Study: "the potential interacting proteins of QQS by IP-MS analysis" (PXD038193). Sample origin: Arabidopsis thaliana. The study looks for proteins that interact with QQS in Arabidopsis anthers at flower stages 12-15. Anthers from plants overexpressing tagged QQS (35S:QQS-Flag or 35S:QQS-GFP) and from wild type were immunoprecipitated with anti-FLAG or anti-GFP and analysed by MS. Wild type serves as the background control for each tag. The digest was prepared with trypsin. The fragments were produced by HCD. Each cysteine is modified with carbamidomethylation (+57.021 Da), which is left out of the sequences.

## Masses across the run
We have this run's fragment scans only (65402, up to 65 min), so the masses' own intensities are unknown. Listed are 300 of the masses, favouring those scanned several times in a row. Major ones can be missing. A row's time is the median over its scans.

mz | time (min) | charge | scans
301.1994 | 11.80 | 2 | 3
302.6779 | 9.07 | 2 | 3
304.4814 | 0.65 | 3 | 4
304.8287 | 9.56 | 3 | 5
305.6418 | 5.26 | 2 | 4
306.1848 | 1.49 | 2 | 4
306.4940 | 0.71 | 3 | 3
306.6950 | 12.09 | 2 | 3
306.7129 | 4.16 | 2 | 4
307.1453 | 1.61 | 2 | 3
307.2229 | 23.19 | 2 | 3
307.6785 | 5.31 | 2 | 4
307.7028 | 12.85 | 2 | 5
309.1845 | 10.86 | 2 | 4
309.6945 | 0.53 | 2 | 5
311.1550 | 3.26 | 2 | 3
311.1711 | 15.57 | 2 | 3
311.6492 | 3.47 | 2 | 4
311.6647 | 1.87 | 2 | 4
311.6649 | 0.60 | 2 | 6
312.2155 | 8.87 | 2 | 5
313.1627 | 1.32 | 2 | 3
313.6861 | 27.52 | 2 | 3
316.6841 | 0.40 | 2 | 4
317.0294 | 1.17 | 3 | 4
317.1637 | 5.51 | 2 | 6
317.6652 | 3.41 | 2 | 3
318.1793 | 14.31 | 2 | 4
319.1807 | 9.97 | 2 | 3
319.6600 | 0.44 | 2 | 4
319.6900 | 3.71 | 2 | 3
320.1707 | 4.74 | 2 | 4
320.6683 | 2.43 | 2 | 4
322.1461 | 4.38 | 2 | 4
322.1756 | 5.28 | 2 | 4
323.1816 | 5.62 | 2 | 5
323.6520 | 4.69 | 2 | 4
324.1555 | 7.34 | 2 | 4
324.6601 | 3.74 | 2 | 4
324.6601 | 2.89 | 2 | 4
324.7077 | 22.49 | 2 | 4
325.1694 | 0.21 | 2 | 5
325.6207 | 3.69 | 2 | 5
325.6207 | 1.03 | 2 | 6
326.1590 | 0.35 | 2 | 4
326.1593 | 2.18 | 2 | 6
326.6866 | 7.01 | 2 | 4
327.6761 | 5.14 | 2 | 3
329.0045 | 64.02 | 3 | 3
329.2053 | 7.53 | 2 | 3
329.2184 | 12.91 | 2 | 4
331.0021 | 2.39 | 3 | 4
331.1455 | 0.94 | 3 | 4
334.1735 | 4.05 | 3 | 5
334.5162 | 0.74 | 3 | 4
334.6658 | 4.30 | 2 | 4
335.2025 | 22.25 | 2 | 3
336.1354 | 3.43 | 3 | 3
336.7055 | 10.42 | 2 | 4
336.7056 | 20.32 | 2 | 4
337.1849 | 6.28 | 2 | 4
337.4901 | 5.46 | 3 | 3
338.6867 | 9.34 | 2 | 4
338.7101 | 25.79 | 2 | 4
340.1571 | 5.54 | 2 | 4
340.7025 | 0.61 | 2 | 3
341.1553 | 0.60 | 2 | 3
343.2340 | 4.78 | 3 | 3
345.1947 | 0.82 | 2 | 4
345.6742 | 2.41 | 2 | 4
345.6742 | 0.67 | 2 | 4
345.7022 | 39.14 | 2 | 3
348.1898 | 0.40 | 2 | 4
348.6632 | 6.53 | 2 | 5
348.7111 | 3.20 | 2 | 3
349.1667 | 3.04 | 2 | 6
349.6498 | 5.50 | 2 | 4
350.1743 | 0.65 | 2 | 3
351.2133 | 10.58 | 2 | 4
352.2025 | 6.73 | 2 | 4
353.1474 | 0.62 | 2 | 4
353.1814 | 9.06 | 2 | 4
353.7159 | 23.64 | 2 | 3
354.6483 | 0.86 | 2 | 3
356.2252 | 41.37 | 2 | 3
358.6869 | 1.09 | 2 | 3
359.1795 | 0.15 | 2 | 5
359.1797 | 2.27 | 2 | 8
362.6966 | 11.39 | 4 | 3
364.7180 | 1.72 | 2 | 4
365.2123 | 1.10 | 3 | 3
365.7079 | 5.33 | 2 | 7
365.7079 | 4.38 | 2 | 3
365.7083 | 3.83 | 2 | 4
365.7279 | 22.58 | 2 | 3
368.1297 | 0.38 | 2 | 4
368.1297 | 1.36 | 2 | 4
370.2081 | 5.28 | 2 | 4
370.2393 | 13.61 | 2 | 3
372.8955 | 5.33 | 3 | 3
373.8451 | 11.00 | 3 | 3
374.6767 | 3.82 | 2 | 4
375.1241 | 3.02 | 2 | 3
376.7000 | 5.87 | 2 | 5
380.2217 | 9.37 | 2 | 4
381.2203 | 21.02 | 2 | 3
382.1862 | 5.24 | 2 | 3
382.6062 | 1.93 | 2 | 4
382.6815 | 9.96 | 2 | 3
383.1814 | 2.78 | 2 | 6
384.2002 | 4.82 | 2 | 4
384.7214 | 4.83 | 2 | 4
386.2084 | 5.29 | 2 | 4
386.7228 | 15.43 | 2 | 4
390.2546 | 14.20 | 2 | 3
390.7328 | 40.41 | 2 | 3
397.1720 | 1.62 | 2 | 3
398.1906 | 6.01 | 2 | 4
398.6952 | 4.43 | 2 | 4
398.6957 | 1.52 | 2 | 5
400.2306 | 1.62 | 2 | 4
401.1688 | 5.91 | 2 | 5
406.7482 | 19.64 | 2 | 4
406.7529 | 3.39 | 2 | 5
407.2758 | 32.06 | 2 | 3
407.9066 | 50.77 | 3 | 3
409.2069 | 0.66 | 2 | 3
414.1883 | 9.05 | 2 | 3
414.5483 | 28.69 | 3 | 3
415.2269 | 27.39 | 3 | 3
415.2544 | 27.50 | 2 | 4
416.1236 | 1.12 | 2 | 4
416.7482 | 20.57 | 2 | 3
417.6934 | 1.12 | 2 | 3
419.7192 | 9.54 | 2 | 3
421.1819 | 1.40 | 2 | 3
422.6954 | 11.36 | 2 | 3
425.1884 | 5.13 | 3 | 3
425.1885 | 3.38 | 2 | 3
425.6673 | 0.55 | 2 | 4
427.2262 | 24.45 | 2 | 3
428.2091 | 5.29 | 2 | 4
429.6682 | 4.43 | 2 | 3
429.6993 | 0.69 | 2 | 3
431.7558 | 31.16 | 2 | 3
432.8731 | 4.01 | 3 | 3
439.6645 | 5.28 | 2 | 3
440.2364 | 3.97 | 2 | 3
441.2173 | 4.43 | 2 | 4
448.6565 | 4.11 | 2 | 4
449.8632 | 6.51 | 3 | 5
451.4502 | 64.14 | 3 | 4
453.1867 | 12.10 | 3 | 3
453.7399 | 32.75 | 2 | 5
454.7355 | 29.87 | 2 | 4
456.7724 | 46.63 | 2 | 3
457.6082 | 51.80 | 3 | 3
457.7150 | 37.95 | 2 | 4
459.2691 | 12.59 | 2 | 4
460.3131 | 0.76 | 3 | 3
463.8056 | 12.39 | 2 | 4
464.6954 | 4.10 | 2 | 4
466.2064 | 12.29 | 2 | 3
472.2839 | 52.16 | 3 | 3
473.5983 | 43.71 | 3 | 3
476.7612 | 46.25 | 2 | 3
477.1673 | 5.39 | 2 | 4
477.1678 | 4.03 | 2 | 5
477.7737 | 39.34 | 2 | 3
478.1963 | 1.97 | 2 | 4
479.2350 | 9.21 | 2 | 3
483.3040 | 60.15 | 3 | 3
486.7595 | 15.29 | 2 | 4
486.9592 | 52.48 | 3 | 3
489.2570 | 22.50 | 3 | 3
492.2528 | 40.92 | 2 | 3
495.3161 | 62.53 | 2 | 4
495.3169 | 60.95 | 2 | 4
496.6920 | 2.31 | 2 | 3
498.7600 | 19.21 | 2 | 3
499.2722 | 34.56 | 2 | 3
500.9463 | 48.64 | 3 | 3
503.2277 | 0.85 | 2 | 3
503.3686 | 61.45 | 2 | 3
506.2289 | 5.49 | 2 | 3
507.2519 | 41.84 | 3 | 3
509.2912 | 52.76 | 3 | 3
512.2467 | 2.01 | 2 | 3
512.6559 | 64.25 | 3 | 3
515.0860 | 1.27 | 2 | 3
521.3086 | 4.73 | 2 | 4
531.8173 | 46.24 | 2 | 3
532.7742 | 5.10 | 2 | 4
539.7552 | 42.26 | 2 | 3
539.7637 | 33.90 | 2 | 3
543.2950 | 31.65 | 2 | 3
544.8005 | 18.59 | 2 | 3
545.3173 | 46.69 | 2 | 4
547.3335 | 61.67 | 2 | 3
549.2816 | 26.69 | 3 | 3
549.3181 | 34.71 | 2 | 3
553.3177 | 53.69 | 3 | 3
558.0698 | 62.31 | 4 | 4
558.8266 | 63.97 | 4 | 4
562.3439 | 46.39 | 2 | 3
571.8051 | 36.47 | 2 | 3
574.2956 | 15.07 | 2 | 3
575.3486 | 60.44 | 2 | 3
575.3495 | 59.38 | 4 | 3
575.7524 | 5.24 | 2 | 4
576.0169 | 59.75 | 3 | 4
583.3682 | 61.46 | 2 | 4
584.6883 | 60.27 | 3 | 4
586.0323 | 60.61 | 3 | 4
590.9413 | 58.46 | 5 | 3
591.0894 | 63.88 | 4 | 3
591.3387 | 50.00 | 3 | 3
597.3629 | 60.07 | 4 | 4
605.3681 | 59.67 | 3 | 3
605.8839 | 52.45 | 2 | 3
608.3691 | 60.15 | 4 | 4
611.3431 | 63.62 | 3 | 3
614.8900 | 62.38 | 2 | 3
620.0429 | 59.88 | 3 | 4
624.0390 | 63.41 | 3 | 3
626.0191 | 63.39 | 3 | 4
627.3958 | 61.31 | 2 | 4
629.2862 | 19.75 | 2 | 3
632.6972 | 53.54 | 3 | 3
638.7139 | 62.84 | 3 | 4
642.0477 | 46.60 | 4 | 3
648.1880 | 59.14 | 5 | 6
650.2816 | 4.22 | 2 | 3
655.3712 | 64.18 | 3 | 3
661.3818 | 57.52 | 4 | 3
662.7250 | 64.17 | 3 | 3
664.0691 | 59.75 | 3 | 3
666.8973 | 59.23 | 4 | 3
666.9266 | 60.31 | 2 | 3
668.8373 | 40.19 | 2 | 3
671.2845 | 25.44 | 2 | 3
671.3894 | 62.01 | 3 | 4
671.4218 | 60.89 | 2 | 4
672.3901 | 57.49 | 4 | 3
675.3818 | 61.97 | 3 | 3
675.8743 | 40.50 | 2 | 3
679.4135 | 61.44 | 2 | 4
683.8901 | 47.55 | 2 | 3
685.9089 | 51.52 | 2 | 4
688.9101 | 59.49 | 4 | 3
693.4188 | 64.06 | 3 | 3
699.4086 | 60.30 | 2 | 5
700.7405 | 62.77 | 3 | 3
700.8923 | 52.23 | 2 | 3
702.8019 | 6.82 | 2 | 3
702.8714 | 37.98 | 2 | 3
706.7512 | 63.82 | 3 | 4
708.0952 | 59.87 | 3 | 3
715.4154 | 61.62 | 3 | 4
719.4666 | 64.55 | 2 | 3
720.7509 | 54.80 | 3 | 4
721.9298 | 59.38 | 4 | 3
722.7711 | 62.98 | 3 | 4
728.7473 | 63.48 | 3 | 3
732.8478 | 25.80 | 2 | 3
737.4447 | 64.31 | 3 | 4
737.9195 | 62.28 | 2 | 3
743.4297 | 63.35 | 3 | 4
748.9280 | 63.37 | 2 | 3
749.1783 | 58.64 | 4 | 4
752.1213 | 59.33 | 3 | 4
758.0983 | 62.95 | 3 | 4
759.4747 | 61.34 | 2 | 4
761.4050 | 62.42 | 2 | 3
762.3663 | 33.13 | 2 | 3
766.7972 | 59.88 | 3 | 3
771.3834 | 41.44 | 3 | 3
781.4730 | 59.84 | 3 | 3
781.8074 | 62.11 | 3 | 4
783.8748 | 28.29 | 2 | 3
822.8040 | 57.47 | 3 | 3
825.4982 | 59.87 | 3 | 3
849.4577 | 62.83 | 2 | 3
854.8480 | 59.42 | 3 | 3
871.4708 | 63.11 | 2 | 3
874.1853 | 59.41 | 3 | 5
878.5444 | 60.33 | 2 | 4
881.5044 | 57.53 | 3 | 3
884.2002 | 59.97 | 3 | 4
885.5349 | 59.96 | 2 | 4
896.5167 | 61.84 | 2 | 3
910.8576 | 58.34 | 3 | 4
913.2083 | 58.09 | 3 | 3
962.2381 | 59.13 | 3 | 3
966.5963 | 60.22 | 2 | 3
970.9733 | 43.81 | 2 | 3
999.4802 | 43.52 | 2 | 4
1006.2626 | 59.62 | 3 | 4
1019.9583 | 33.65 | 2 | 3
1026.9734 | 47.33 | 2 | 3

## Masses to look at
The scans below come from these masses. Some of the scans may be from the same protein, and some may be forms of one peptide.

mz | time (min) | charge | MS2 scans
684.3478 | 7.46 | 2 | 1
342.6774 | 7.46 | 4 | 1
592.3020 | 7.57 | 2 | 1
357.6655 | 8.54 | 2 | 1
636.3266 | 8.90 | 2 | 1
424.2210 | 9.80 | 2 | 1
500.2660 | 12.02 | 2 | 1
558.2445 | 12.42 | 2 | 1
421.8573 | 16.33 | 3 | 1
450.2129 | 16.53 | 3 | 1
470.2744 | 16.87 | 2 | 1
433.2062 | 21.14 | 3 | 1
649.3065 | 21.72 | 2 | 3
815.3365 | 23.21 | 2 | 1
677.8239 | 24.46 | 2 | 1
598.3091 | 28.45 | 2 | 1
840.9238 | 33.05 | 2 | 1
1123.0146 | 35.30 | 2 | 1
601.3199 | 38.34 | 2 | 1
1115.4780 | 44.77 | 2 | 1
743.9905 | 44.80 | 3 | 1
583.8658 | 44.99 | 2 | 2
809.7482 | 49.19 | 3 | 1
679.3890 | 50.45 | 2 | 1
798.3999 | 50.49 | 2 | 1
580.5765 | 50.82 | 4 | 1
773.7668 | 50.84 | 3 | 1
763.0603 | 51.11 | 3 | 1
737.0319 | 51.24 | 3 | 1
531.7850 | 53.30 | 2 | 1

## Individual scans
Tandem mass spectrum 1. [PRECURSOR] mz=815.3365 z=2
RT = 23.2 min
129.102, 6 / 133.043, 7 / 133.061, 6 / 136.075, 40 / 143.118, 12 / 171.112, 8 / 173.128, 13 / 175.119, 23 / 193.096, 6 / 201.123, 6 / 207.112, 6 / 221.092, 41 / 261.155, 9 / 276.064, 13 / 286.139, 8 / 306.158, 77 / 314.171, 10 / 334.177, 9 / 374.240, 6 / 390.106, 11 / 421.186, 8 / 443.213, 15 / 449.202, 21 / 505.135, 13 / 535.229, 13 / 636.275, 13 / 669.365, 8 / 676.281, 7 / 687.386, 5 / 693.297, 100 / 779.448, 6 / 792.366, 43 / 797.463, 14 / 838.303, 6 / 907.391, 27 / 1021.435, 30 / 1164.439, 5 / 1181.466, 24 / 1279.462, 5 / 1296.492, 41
Rank 1: YGIDCNDVGTNDMR (confidence 99%)
From: T-complex protein 1 subunit epsilon (CCT5, O04450)
Interpreted peaks: y6 693.30 | y2 306.16 | y7 792.37 | b2 221.09 | y11 1296.49 | immonium Y 136.08 | y9 1021.44 | y8 907.39 | y10 1181.47 | y1 175.12 | b4 449.20 | int. DC 276.06 | y4 535.23 | y5 636.28 | int. DCND 505.14 | int. GI-CO 143.12 | int. DCN 390.11 | b3 334.18 | y3 421.19 | int. GI 171.11 | int. GID 286.14 | immonium C(cam) 133.04 | a2 193.10 | b7 838.30 | y11-NH3 1279.46 | y10-NH3 1164.44

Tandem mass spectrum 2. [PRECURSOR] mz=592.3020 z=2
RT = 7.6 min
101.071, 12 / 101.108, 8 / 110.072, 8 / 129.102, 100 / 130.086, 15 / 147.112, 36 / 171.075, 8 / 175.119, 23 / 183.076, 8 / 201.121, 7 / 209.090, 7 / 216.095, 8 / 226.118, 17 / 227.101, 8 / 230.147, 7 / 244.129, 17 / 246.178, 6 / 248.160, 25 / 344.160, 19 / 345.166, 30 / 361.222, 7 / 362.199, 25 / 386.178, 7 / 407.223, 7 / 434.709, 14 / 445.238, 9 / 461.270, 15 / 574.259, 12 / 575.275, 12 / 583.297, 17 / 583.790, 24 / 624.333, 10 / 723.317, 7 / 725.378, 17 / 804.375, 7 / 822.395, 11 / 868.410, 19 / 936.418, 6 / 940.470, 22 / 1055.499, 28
Rank 1: KDSQTYVNTK (confidence 99%)
From: Bifunctional protein FolD 2 (FOLD2, Q9LHH7)
Interpreted peaks: y1-H2O 129.10 | y1 147.11 | y9 1055.50 | y2 248.16 | y3 362.20 | prec-NH3^2+ 583.79 | y8 940.47 | prec-H2O^2+ 583.30 | y6 725.38 | b2-H2O 226.12 | b2 244.13 | y1-NH3 130.09 | y4 461.27 | immonium Q 101.07 | b7 822.40 | y5 624.33 | b2-NH3 227.10 | a1 101.11 | int. SQ 216.10 | y2-H2O 230.15

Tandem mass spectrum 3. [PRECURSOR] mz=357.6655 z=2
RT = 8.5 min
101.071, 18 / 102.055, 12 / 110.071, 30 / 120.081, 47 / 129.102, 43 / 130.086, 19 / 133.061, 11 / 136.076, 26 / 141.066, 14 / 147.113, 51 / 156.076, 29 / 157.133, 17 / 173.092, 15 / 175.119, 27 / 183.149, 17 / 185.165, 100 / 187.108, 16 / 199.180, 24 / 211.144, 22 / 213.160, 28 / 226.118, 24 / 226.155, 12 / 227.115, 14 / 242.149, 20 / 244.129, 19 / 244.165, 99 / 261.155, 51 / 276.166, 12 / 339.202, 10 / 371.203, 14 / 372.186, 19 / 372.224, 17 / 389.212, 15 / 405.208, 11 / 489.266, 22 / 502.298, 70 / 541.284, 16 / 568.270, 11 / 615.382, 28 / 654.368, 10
Rank 1: none found

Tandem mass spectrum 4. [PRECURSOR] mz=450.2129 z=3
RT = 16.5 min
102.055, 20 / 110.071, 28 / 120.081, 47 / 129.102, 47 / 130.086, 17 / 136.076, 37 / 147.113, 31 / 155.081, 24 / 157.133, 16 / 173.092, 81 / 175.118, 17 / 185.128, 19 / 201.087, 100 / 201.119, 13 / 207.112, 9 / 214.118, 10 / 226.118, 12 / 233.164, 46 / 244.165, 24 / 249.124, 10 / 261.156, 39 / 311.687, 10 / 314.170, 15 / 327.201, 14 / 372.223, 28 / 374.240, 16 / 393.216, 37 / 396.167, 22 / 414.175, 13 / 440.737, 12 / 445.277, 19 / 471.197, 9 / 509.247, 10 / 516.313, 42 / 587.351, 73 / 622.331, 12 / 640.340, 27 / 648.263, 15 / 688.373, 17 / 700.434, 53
Rank 1: HTYSVIDCEPK (confidence 90%)
From: Gb|AAD26879.1 (Q9FG63)
Interpreted peaks: y1-H2O 129.10 | immonium Y 136.08 | y1 147.11 | immonium H 110.07 | y2 244.17 | immonium E 102.06 | y1-NH3 130.09 | y5 648.26 | b4-H2O 471.20
Likely co-fragmented peptide: AEIAAALNK (2+), giving b2 201.09 | y2 261.16 | b3 314.17 | y3 374.24 | y4 445.28 | y5 516.31 | y6 587.35 | y7 700.43

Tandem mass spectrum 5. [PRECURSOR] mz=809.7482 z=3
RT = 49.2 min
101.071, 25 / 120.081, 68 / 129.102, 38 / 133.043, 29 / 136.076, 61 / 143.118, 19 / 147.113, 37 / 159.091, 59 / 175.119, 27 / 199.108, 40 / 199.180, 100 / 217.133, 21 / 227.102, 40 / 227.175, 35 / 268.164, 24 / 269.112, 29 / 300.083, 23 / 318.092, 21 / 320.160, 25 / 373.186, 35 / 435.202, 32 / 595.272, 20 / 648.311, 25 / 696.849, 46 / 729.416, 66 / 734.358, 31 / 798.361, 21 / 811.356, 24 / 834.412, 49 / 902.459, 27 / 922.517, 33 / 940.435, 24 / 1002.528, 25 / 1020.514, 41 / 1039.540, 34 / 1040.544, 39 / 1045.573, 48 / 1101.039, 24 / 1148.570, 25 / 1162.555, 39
Rank 1: LLPESANGELAAVCSWPDEIKK (confidence 60%); or something else (confidence 40%)
From: Endonuclease 3 (ENDO3, Q8LDW6), if the peptide is right
Interpreted peaks: a2 199.18 | y6 729.42 | immonium W 159.09 | y9 1162.56 | y1-H2O 129.10 | y1 147.11 | b2 227.18 | y20^3+ 734.36 | immonium C(cam) 133.04 | y21-H2O^2+ 1148.57 | y8 1002.53 | y20^2+ 1101.04

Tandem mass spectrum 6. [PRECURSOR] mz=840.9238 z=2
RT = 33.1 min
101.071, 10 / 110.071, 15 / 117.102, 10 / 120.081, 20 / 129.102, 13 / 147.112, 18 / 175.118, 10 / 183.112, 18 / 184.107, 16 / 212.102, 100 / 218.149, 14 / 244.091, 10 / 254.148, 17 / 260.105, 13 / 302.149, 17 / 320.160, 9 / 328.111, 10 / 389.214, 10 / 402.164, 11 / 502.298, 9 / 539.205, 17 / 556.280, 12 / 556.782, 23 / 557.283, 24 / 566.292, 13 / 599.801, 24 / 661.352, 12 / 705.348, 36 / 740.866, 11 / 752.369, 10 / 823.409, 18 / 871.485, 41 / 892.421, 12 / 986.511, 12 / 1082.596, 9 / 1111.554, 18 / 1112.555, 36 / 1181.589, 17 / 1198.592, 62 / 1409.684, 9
Rank 1: LSAPNPDDPLSENIAK (confidence 99%)
From: Ubiquitin-conjugating enzyme E2 36 (UBC36, Q9FZ48) (or a close relative)
Interpreted peaks: int. PN 212.10 | y11 1198.59 | y8 871.49 | y13^2+ 705.35 | y11^2+ 599.80 | b2-H2O 183.11 | y1 147.11 | b3-H2O 254.15 | int. PNPDD 539.21 | int. PN-CO 184.11 | y2 218.15 | y1-H2O 129.10 | y9 986.51 | y6 661.35 | y14^2+ 740.87 | int. PDD 328.11 | int. EN 244.09 | y13 1409.68

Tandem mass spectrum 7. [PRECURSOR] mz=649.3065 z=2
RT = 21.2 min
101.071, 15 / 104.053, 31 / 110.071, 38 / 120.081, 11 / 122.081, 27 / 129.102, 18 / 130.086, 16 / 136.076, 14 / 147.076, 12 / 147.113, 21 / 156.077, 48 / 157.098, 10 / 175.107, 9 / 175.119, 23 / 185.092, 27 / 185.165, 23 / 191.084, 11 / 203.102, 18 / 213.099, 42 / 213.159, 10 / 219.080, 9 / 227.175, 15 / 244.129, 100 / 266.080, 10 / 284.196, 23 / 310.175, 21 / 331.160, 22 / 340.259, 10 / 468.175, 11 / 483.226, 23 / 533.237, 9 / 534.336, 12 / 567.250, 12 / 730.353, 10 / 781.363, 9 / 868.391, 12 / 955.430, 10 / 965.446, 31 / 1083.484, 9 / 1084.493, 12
Rank 1: TTESFAEHFTK (confidence 60%); or something else (confidence 40%)
From: a variant or close relative of Gb|AAD26879.1 (Q9FG63), if the peptide is right
Interpreted peaks: immonium H 110.07 | b2-H2O 185.09 | y1 147.11 | b2 203.10 | y1-H2O 129.10 | y1-NH3 130.09 | b10-H2O^2+ 567.25 | immonium F 120.08 | a2 175.11

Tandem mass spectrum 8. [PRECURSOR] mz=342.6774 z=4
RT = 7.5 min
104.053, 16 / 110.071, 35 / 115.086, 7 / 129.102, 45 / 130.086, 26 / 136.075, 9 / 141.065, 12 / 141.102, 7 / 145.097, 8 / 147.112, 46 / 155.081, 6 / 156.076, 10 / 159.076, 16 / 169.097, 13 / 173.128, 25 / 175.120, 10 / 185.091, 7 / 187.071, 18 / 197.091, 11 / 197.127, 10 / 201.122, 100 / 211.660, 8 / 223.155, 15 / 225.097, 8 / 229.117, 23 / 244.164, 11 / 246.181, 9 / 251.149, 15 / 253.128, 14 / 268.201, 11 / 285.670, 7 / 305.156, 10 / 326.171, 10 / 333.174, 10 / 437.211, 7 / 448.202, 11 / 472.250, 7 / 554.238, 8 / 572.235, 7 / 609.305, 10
Rank 1: ADATVTTVHSHTK (confidence 90%)
From: Bifunctional protein FolD 2 (FOLD2, Q9LHH7)
Interpreted peaks: y1 147.11 | y1-H2O 129.10 | immonium H 110.07 | y1-NH3 130.09 | b2 187.07 | a2 159.08 | y5^2+ 305.16 | y5 609.31 | y4 472.25

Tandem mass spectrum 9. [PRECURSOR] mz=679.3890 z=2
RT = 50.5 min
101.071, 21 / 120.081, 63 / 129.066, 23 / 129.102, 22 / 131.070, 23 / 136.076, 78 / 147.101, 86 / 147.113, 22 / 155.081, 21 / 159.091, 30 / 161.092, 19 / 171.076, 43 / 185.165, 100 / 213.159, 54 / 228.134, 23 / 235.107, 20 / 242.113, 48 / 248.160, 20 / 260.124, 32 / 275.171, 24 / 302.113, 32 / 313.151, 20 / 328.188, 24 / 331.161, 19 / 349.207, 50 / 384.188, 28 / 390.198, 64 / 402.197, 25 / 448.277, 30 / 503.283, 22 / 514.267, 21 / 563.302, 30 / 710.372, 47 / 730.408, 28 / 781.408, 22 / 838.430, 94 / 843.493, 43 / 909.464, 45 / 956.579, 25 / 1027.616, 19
Rank 1: DIKSANILIDQK (confidence 70%); or something else (confidence 30%)
From: Chitin elicitor receptor kinase 1 (CERK1, A8R7E6), if the peptide is right
Interpreted peaks: y3 390.20 | y7 843.49 | y2 275.17 | y1-H2O 129.10 | y1 147.11 | y4 503.28 | immonium Q 101.07
Likely co-fragmented peptide: IVDWINATSGAAGAFDVTTK (3+), giving b2 213.16 | y2 248.16 | b3 328.19 | y3 349.21 | y4 448.28 | b4 514.27 | y5 563.30 | y6 710.37 | y7 781.41 | y8 838.43 | y9 909.46

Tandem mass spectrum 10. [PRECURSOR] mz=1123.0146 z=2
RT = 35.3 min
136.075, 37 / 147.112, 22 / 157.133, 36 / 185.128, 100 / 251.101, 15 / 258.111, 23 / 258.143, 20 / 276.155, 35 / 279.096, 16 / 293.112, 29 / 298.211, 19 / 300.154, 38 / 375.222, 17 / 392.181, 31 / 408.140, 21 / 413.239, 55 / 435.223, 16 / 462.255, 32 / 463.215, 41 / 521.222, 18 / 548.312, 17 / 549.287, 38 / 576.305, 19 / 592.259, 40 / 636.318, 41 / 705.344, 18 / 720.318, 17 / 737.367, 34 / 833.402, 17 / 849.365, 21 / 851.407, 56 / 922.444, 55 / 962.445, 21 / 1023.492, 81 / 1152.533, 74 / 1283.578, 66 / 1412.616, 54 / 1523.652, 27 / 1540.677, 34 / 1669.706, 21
Rank 1: IALDYEQEMETANTSSSVEK (confidence 99%)
From: Actin-11 (ACT11, P53496)
Interpreted peaks: b2 185.13 | y10 1023.49 | y11 1152.53 | y12 1283.58 | y8 851.41 | b4 413.24 | y9 922.44 | y13 1412.62 | int. ALDY 463.22 | y6 636.32 | int. ALD 300.15 | y5 549.29 | immonium Y 136.08 | a2 157.13 | y2 276.16 | y7 737.37 | y14 1540.68 | y4 462.26 | int. LDY 392.18 | int. YE 293.11 | y14-NH3 1523.65 | y1 147.11 | int. DYE 408.14 | y15 1669.71 | b8 962.45 | y2-H2O 258.14 | b3 298.21 | b5 576.31 | int. LDYE 521.22 | b6 705.34 | y3 375.22 | b7 833.40 | int. DY 279.10 | int. DY-CO 251.10

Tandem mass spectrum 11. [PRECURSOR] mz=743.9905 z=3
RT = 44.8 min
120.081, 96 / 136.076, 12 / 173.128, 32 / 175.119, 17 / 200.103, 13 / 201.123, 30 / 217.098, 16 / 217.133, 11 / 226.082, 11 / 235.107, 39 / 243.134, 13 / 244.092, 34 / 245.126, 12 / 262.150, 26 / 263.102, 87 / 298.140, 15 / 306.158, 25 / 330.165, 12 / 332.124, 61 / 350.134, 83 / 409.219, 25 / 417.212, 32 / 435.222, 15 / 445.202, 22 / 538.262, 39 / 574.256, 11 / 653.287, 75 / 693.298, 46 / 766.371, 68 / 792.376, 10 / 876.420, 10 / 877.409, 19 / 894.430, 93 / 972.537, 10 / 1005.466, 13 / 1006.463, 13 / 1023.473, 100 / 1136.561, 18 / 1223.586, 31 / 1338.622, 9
Relative to scan 1, the neutral mass is about 600.29 Da heavier. Shared peaks include that scan's y1, y2 and y6.
Rank 1: ENIPFYGIDCNDVGTNDMR (confidence 90%)
From: T-complex protein 1 subunit epsilon (CCT5, O04450)
Interpreted peaks: immonium F 120.08 | y6 693.30 | b2 244.09 | y2 306.16 | y1 175.12 | immonium Y 136.08 | b2-H2O 226.08
Likely co-fragmented peptide: FDSLEQLDEFSR (2+), giving y2 262.15 | b2 263.10 | b3 350.13 | y3 409.22 | y4 538.26 | y5 653.29 | y6 766.37 | y7 894.43 | y8 1023.47 | y9 1136.56 | y10 1223.59 | y11 1338.62

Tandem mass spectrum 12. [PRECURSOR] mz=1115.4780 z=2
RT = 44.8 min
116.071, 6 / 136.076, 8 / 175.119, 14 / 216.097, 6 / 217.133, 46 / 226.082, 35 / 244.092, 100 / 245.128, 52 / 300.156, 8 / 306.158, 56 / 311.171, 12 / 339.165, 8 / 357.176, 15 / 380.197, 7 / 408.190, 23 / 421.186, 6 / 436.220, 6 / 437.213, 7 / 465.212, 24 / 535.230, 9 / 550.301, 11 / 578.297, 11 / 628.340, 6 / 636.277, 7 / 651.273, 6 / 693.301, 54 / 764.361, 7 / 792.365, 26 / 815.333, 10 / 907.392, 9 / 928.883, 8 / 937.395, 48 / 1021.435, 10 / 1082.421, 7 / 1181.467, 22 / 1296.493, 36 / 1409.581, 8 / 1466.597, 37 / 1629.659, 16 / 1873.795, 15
Same neutral mass as scan 11, at another charge and at about the same time. Shared peaks include that scan's b2, y1, y2 and y6.
Rank 1: ENIPFYGIDCNDVGTNDMR (confidence 99%)
From: T-complex protein 1 subunit epsilon (CCT5, O04450)
Interpreted peaks: b2 244.09 | y2 306.16 | y6 693.30 | int. PF 245.13 | y16^2+ 937.40 | int. PF-CO 217.13 | y13 1466.60 | y11 1296.49 | b2-H2O 226.08 | y7 792.37 | int. PFYG 465.21 | int. PFY 408.19 | y10 1181.47 | y14 1629.66 | y16 1873.80 | b3 357.18 | y1 175.12 | int. PFYGI 578.30 | y9 1021.44 | y14^2+ 815.33 | y4 535.23 | y8 907.39 | y12 1409.58 | b3-H2O 339.17 | immonium Y 136.08 | y16-NH3^2+ 928.88 | y5 636.28 | b6 764.36 | a2 216.10 | b4-H2O 436.22 | y3 421.19

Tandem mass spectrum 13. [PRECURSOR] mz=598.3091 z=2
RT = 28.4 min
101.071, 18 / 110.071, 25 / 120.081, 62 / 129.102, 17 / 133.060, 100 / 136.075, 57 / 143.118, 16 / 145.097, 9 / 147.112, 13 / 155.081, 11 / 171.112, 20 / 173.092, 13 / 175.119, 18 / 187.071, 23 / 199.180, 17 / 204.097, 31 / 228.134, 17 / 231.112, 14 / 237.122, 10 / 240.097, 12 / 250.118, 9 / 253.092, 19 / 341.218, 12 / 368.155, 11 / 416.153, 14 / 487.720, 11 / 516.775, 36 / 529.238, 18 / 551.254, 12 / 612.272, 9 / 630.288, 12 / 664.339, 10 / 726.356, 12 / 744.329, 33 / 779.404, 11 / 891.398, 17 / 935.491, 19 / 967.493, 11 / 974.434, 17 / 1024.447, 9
Rank 1: YPGVEQYAIR (confidence 90%)
From: T-complex protein 1 subunit epsilon (CCT5, O04450)
Interpreted peaks: immonium Y 136.08 | y9^2+ 516.78 | y8 935.49 | y1 175.12 | immonium Q 101.07 | b8-NH3 891.40 | y6 779.40

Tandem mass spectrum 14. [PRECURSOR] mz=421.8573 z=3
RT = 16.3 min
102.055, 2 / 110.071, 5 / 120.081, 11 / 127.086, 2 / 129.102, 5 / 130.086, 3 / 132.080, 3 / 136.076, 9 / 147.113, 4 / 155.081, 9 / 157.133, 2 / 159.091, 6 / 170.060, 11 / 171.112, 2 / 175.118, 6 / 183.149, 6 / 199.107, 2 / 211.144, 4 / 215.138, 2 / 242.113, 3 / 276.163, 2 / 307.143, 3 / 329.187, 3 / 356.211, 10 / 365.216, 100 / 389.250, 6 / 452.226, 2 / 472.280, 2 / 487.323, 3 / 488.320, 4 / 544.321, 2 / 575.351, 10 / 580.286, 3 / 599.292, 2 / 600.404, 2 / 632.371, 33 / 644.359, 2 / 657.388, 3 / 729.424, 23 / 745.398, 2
Rank 1: WGDAGHYAVCK (confidence 60%); or something else (confidence 40%)
From: Endonuclease 3 (ENDO3, Q8LDW6), if the peptide is right
Interpreted peaks: immonium Y 136.08 | immonium W 159.09 | y1-H2O 129.10 | immonium H 110.07 | y1 147.11 | y2 307.14 | y1-NH3 130.09

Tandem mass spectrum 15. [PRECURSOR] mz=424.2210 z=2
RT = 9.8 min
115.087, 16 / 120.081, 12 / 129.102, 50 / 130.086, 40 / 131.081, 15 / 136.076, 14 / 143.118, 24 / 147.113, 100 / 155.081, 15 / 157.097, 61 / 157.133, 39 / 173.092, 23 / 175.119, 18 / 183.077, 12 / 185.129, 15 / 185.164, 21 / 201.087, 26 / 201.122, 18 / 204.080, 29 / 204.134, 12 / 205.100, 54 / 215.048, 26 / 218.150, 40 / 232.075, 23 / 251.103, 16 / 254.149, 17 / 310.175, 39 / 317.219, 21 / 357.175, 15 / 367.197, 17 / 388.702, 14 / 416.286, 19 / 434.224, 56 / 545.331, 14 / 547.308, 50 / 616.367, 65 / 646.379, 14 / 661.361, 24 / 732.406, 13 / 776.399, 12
Rank 1: ACAEVGIK (confidence 99%)
From: Bifunctional protein FolD 2 (FOLD2, Q9LHH7)
Interpreted peaks: y1 147.11 | y6 616.37 | y1-H2O 129.10 | y1-NH3 130.09 | a2 204.08 | b2 232.08 | y3 317.22 | y4 416.29 | int. AEVG 357.18 | y7^2+ 388.70 | y5 545.33 | y7 776.40

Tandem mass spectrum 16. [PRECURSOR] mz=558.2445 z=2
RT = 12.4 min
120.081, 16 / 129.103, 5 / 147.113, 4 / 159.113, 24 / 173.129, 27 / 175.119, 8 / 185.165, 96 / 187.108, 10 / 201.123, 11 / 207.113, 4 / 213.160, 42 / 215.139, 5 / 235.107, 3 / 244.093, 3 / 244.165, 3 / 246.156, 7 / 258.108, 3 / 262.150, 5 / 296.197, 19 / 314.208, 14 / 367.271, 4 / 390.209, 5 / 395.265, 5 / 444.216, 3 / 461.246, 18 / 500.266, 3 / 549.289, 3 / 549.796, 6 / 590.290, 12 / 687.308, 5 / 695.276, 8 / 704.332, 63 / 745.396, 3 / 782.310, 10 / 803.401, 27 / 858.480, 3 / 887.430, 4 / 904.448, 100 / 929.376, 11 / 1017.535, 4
Rank 1: SVFSSCSDAR (confidence 80%); or something else (confidence 20%)
From: Oligouridylate-binding protein 1C (UBP1C, Q9LJH8), if the peptide is right
Interpreted peaks: a2 159.11 | immonium F 120.08 | y8 929.38 | y7 782.31 | b2 187.11 | y1 175.12 | y6 695.28 | y2 246.16

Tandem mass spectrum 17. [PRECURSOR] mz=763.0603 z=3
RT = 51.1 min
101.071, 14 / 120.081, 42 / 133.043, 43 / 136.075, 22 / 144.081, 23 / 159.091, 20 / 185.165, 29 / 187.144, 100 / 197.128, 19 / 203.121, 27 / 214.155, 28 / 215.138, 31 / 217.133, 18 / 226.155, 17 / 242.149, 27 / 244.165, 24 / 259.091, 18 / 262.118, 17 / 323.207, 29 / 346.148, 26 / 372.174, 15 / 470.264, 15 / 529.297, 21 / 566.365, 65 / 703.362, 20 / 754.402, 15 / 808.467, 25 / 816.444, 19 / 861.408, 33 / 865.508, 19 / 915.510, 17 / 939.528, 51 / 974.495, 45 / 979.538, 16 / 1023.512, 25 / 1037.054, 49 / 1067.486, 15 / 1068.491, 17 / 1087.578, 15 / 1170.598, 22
Rank 1: (pyro)-QIEDAHIAILTCPFEPPKPK (confidence 90%)
From: T-complex protein 1 subunit epsilon (CCT5, O04450)
Interpreted peaks: y5 566.37 | y8 939.53 | b9 974.50 | immonium C(cam) 133.04 | immonium F 120.08 | b8 861.41 | int. PPK 323.21 | y18-NH3^2+ 1023.51 | y2 244.17 | a2 197.13 | y2-H2O 226.16 | y8^2+ 470.26 | b10 1087.58 | immonium Q 101.07

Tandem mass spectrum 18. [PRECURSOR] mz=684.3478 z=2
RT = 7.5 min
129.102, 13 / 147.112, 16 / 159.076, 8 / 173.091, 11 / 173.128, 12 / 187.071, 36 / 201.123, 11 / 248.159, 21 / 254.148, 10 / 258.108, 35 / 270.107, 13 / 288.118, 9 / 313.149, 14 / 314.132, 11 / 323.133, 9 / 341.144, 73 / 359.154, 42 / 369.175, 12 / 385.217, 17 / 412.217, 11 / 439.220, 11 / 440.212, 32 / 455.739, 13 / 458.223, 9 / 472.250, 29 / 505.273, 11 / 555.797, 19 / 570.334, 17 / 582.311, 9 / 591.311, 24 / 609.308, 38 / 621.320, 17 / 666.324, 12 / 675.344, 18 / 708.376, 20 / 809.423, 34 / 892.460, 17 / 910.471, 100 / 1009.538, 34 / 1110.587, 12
The same neutral mass as scan 8, in a different charge state and at about the same time. The peaks in common include that scan's b2, y1, y4 and y5.
Rank 1: ADATVTTVHSHTK (confidence 99%)
From: Bifunctional protein FolD 2 (FOLD2, Q9LHH7)
Interpreted peaks: y8 910.47 | b4-H2O 341.14 | b4 359.15 | y5 609.31 | b2 187.07 | b3 258.11 | y7 809.42 | y9 1009.54 | b5-H2O 440.21 | y4 472.25 | y11^2+ 591.31 | y2 248.16 | y6 708.38 | y10^2+ 555.80 | prec-H2O^2+ 675.34 | y8-H2O 892.46 | y3 385.22 | y1 147.11 | y8^2+ 455.74 | y1-H2O 129.10 | int. DAT-H2O 270.11 | y10 1110.59 | int. TV-CO 173.13 | int. AT 173.09 | y9^2+ 505.27 | int. TV 201.12 | y11-H2O^2+ 582.31 | int. DAT 288.12 | b5 458.22 | a2 159.08

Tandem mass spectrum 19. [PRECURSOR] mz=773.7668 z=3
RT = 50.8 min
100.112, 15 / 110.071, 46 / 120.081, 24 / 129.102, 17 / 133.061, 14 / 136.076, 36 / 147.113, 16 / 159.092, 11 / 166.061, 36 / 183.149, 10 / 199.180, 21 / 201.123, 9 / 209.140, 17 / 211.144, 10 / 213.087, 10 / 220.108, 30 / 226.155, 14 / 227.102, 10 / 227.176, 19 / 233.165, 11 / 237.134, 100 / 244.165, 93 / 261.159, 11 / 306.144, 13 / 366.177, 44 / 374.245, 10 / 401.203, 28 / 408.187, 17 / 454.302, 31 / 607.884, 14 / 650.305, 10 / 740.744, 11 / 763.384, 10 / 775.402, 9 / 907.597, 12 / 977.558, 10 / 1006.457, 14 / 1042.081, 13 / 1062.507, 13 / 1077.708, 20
Rank 1: VHELNSNPDVHGILVQLPLPK (confidence 99%)
From: Bifunctional protein FolD 2 (FOLD2, Q9LHH7)
Interpreted peaks: b2 237.13 | y2 244.17 | immonium H 110.07 | b3 366.18 | y4 454.30 | int. IL-CO 199.18 | y10 1077.71 | int. IL 227.18 | y1-H2O 129.10 | a2 209.14 | y1 147.11 | y2-H2O 226.16 | y11^2+ 607.88 | b9 1006.46 | y19^2+ 1042.08 | y8 907.60 | y20^3+ 740.74 | int. PD 213.09 | b14^2+ 763.38 | b12^2+ 650.31 | int. LP 211.14 | int. LP-CO 183.15 | y18^2+ 977.56

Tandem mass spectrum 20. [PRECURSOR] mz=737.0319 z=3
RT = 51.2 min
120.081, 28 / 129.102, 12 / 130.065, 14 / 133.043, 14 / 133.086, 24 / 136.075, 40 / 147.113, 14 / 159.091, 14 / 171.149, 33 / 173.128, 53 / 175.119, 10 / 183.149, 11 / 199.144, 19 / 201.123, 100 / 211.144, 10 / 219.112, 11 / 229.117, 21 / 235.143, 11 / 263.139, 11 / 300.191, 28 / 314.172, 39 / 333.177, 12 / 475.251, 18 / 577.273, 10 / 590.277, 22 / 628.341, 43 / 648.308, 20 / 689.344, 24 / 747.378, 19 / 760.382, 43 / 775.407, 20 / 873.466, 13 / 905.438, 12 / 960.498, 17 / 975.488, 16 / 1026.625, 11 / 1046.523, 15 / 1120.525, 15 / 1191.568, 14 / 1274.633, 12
Rank 1: SIVYGGGAAEIACSLAVDAAADK (confidence 99%)
From: T-complex protein 1 subunit epsilon (CCT5, O04450)
Interpreted peaks: b2 201.12 | a2 173.13 | y8 760.38 | immonium Y 136.08 | int. AEI 314.17 | b3 300.19 | y7 689.34 | y6 590.28 | y5 475.25 | y10 960.50 | y11 1120.53 | y12 1191.57 | immonium C(cam) 133.04 | y1 147.11 | y9 873.47 | b10 905.44 | y3 333.18 | y1-H2O 129.10 | int. VY-CO 235.14 | int. VY 263.14

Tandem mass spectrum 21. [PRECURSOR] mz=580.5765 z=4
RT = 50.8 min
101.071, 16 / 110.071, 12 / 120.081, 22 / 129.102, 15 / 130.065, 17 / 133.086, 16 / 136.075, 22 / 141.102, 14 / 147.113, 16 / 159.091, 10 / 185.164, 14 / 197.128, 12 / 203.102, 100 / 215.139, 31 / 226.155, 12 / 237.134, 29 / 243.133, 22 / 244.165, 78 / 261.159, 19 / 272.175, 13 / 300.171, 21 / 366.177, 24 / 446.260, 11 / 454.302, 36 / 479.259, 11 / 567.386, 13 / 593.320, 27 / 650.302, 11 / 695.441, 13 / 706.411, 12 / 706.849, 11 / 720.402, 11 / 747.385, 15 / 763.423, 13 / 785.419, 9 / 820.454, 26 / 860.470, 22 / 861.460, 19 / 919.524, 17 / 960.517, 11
Same neutral mass as scan 19, at another charge and at about the same time. Recurring here: scan 19's b2, b3, b12^2+, y1, y2 and y4.
Rank 1: VHELNSNPDVHGILVQLPLPK (confidence 99%)
From: Bifunctional protein FolD 2 (FOLD2, Q9LHH7)
Interpreted peaks: y2 244.17 | y4 454.30 | b2 237.13 | b3 366.18 | immonium Q 101.07 | y1 147.11 | y1-H2O 129.10 | y6 695.44 | y5 567.39 | immonium H 110.07 | y2-H2O 226.16 | b4 479.26 | b13^2+ 706.85 | b12^2+ 650.30

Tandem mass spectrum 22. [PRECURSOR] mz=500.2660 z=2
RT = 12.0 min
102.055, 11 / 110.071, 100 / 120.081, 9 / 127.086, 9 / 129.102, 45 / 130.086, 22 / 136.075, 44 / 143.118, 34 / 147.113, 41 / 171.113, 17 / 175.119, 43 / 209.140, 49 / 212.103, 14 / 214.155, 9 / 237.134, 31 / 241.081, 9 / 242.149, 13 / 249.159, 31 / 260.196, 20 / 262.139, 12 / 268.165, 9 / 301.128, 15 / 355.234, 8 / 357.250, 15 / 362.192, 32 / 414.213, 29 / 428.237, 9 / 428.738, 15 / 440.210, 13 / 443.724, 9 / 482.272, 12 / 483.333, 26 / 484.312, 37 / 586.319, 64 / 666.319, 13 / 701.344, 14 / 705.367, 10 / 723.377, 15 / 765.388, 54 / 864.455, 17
Rank 1: IYHPNIDK (confidence 99%)
From: Ubiquitin-conjugating enzyme E2 36 (UBC36, Q9FZ48) (or a close relative)
Interpreted peaks: immonium H 110.07 | y5 586.32 | y1-H2O 129.10 | immonium Y 136.08 | y1 147.11 | y6^2+ 362.19 | a2 249.16 | b3 414.21 | y1-NH3 130.09 | y6 723.38 | int. YH 301.13 | int. PN 212.10 | y2 262.14 | y6-H2O 705.37 | y7^2+ 443.72

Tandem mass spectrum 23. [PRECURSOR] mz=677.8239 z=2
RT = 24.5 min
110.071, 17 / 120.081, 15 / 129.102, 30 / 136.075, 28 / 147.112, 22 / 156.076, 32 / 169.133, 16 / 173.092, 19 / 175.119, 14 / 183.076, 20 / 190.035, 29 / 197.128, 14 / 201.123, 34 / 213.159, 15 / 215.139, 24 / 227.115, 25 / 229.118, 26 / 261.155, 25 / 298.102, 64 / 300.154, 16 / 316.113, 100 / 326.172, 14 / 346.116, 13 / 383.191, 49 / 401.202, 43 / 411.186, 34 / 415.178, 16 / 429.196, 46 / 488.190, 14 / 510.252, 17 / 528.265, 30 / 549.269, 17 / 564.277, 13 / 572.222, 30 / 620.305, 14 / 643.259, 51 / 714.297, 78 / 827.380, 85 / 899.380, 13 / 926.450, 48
Rank 1: EADIVIAACGQAH (confidence 99%)
From: Bifunctional protein FolD 2 (FOLD2, Q9LHH7)
Interpreted peaks: b3 316.11 | y8 827.38 | y7 714.30 | b3-H2O 298.10 | y6 643.26 | y9 926.45 | b4 429.20 | a4 401.20 | int. DI-CO 201.12 | b4-H2O 411.19 | y1 156.08 | b5 528.27 | y5 572.22 | int. DI 229.12 | y2 227.12 | b2-H2O 183.08 | a2 173.09 | immonium H 110.07 | b5-H2O 510.25 | int. ADI 300.15 | int. IV 213.16 | int. CGQ 346.12

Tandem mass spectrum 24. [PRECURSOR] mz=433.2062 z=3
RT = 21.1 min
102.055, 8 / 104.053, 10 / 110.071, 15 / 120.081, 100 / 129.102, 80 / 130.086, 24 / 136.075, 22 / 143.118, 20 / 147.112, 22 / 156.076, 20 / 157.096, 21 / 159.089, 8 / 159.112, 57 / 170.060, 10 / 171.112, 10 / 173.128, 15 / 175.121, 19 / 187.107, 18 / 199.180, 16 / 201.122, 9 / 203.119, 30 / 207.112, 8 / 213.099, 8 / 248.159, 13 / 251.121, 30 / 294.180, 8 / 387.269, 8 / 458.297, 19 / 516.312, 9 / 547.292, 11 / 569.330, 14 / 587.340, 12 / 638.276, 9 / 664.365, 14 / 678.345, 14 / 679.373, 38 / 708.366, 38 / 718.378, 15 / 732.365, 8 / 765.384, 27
Rank 1: TTESFAEHFTK (confidence 90%)
From: a variant or close relative of Gb|AAD26879.1 (Q9FG63)
Interpreted peaks: immonium F 120.08 | y1-H2O 129.10 | y1-NH3 130.09 | y1 147.11 | immonium H 110.07 | y2 248.16 | immonium E 102.06 | y6 732.37

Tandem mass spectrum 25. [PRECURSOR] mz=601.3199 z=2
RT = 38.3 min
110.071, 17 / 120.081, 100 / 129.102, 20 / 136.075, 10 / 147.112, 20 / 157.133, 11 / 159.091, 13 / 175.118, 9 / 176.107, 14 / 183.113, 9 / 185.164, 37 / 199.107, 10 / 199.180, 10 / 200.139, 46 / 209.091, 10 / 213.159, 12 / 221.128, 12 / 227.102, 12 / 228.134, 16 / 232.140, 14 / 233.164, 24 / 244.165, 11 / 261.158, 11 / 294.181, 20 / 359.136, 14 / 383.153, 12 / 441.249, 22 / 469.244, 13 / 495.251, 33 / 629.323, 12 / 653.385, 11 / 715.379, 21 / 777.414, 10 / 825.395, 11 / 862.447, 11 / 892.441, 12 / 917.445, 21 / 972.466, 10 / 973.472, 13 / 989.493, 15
Rank 1: EPLFLPCTPK (confidence 99%)
From: Bifunctional protein FolD 2 (FOLD2, Q9LHH7)
Interpreted peaks: immonium F 120.08 | y6 715.38 | y1-H2O 129.10 | y1 147.11 | int. PCT 359.14 | b4-H2O 469.24 | b2 227.10 | y2 244.17 | y7 862.45 | b2-H2O 209.09 | a2 199.11

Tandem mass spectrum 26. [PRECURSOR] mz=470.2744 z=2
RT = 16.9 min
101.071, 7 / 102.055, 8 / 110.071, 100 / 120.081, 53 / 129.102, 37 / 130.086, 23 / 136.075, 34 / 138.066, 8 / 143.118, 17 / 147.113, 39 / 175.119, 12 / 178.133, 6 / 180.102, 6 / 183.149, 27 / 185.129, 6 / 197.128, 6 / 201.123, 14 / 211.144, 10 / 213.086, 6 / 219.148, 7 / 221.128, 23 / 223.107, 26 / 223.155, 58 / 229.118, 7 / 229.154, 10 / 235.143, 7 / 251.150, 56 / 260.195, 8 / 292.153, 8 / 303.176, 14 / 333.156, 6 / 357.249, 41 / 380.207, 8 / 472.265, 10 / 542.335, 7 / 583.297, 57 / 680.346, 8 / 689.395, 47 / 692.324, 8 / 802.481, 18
Rank 1: HLFGQPIK (confidence 99%)
From: Oligouridylate-binding protein 1C (UBP1C, Q9LJH8) (or a close relative)
Interpreted peaks: immonium H 110.07 | a2 223.16 | b5 583.30 | b2 251.15 | immonium F 120.08 | y6 689.40 | y3 357.25 | y1 147.11 | y1-H2O 129.10 | int. PI-CO 183.15 | y1-NH3 130.09 | y7 802.48 | int. PI 211.14 | y2 260.20 | b5^2+ 292.15 | b3-H2O 380.21 | b6 680.35 | immonium Q 101.07 | y5 542.34 | int. FGQ 333.16

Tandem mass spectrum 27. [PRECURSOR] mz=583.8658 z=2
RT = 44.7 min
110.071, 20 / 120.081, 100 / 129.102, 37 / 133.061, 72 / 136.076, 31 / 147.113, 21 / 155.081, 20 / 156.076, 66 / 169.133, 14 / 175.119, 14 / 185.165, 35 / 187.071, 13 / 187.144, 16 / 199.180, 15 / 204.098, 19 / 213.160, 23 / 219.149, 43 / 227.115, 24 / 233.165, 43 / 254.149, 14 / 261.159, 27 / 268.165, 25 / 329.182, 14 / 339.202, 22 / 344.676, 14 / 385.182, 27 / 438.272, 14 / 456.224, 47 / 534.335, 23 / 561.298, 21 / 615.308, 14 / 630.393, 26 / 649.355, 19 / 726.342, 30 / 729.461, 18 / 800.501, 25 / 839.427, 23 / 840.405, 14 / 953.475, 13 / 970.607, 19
Rank 1: VPGLAVVIVGSR (confidence 99%)
From: Bifunctional protein FolD 2 (FOLD2, Q9LHH7)
Interpreted peaks: y6 630.39 | y8 800.50 | y11^2+ 534.34 | y10 970.61 | y7 729.46 | b3 254.15 | a2 169.13 | y1 175.12 | b5 438.27

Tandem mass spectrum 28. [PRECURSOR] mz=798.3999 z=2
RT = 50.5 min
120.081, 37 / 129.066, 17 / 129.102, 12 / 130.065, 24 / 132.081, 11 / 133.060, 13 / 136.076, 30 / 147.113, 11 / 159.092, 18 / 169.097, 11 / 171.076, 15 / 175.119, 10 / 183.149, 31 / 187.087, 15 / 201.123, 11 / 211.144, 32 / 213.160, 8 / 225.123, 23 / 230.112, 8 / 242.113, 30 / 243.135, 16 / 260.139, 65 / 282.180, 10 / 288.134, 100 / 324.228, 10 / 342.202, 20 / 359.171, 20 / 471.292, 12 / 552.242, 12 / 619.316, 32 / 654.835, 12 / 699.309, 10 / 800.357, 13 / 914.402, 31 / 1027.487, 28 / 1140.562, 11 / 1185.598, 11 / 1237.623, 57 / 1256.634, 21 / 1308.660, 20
Rank 1: TWAPLLNTFCTSGK (confidence 99%)
From: Gb|AAD26879.1 (Q9FG63)
Interpreted peaks: b2 288.13 | a2 260.14 | y11 1237.62 | immonium F 120.08 | y11^2+ 619.32 | int. PL 211.14 | int. PL-CO 183.15 | y8 914.40 | y9 1027.49 | b3 359.17 | y12 1308.66 | immonium W 159.09 | y7 800.36 | y5 552.24 | y1-H2O 129.10 | y12^2+ 654.84 | y1 147.11 | int. AP 169.10 | y10 1140.56 | y6 699.31 | int. PLL 324.23 | int. APL 282.18

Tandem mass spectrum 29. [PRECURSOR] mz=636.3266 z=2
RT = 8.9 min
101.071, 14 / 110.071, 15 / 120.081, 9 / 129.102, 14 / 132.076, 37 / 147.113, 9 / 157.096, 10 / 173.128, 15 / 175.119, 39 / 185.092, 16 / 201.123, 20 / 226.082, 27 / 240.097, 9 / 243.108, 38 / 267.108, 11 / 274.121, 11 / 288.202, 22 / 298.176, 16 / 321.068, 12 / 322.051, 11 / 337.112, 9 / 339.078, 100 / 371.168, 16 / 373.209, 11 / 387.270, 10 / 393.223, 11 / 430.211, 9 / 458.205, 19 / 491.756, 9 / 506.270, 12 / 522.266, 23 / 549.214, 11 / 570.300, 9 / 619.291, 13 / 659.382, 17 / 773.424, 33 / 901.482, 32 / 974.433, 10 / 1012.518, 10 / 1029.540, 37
Rank 1: NQQQNSNAVLR (confidence 60%); or NQQQNANSVLR (confidence 35%)
More than one peptide fits the precursor and some of the fragments.
From: a variant or close relative of Gb|AAD26879.1 (Q9FG63), if the peptide is right
Interpreted peaks for the first candidate: y1 175.12 | b2 243.11 | y9 1029.54 | y7 773.42 | y8 901.48 | b2-NH3 226.08 | y2 288.20 | y6 659.38 | b3 371.17 | immonium Q 101.07 | y9-H2O^2+ 506.27 | y3 387.27 | y9-NH3 1012.52 | y10-H2O^2+ 570.30

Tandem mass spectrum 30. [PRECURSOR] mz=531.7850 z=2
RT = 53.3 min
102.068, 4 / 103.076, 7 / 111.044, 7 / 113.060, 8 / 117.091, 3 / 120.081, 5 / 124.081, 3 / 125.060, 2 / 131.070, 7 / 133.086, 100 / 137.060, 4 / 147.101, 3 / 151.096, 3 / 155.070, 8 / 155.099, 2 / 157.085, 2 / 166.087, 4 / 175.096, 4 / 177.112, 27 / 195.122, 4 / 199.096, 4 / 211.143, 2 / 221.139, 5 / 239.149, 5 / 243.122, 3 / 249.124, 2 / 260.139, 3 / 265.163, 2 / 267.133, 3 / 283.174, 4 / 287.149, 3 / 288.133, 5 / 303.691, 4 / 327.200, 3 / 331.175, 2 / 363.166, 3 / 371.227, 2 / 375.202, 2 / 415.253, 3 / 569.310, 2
Rank 1: TWAPLLNTF (confidence 70%); or something else (confidence 30%)
From: Gb|AAD26879.1 (Q9FG63), if the peptide is right
Interpreted peaks: immonium F 120.08 | b2 288.13 | y1 166.09 | a2 260.14 | y3-H2O 363.17 | y2 267.13 | a3 331.18 | b5 569.31 | y2-H2O 249.12

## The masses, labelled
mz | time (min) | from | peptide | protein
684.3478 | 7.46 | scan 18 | ADATVTTVHSHTK | FOLD2
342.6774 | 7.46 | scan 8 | ADATVTTVHSHTK | FOLD2
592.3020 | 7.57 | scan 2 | KDSQTYVNTK | FOLD2
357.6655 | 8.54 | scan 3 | unknown | -
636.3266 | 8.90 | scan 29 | NQQQNSNAVLR (uncertain) | a variant or close relative of Gb|AAD26879.1 (Q9FG63), if the peptide is right
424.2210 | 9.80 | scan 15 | ACAEVGIK | FOLD2
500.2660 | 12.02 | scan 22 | IYHPNIDK | UBC36 (or a close relative)
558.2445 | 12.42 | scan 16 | SVFSSCSDAR (uncertain) | UBP1C, if the peptide is right
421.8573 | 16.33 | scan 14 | WGDAGHYAVCK (uncertain) | ENDO3, if the peptide is right
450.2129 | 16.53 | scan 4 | HTYSVIDCEPK | Gb|AAD26879.1 (Q9FG63)
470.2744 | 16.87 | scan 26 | HLFGQPIK | UBP1C (or a close relative)
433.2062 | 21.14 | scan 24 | TTESFAEHFTK | a variant or close relative of Gb|AAD26879.1 (Q9FG63)
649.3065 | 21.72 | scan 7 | TTESFAEHFTK (uncertain) | a variant or close relative of Gb|AAD26879.1 (Q9FG63), if the peptide is right
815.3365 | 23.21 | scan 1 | YGIDCNDVGTNDMR | CCT5
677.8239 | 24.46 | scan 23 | EADIVIAACGQAH | FOLD2
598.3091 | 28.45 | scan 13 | YPGVEQYAIR | CCT5
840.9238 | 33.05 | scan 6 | LSAPNPDDPLSENIAK | UBC36 (or a close relative)
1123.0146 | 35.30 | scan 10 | IALDYEQEMETANTSSSVEK | ACT11
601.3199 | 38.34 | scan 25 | EPLFLPCTPK | FOLD2
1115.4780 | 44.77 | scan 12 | ENIPFYGIDCNDVGTNDMR | CCT5
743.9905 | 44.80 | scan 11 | ENIPFYGIDCNDVGTNDMR | CCT5
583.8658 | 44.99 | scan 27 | VPGLAVVIVGSR | FOLD2
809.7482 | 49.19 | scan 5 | LLPESANGELAAVCSWPDEIKK (uncertain) | ENDO3, if the peptide is right
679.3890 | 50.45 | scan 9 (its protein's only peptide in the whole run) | DIKSANILIDQK (uncertain) | CERK1, if the peptide is right (rests on one peptide)
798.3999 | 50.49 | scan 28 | TWAPLLNTFCTSGK | Gb|AAD26879.1 (Q9FG63)
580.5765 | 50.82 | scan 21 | VHELNSNPDVHGILVQLPLPK | FOLD2
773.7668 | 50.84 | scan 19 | VHELNSNPDVHGILVQLPLPK | FOLD2
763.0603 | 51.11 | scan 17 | (pyro)-QIEDAHIAILTCPFEPPKPK | CCT5
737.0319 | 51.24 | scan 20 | SIVYGGGAAEIACSLAVDAAADK | CCT5
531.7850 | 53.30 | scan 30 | TWAPLLNTF (uncertain) | Gb|AAD26879.1 (Q9FG63), if the peptide is right

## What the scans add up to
- Scans 1, 11, 12, 13, 17 and 20: 5 peptides of T-complex protein 1 subunit epsilon (CCT5, O04450). These scans cover residues 238-257, 413-445 and 480-498 of its 535 residues.
- Scans 2, 8, 15, 18, 19, 21, 23, 25 and 27: 7 peptides of Bifunctional protein FolD 2 (FOLD2, Q9LHH7). These scans cover residues 39-60, 63-70, 89-109, 143-152, 190-202 and 210-222 of its 299 residues.
- Scans 4, 24 and 28: 3 peptides of Gb|AAD26879.1 (Q9FG63) or of its close relatives. Scans 7, 29 and 30 may belong here too.
- Scans 6 and 22: 2 peptides of Ubiquitin-conjugating enzyme E2 36 (UBC36, Q9FZ48). These scans cover residues 77-84 and 114-129 of its 153 residues. Each could also come from a close relative.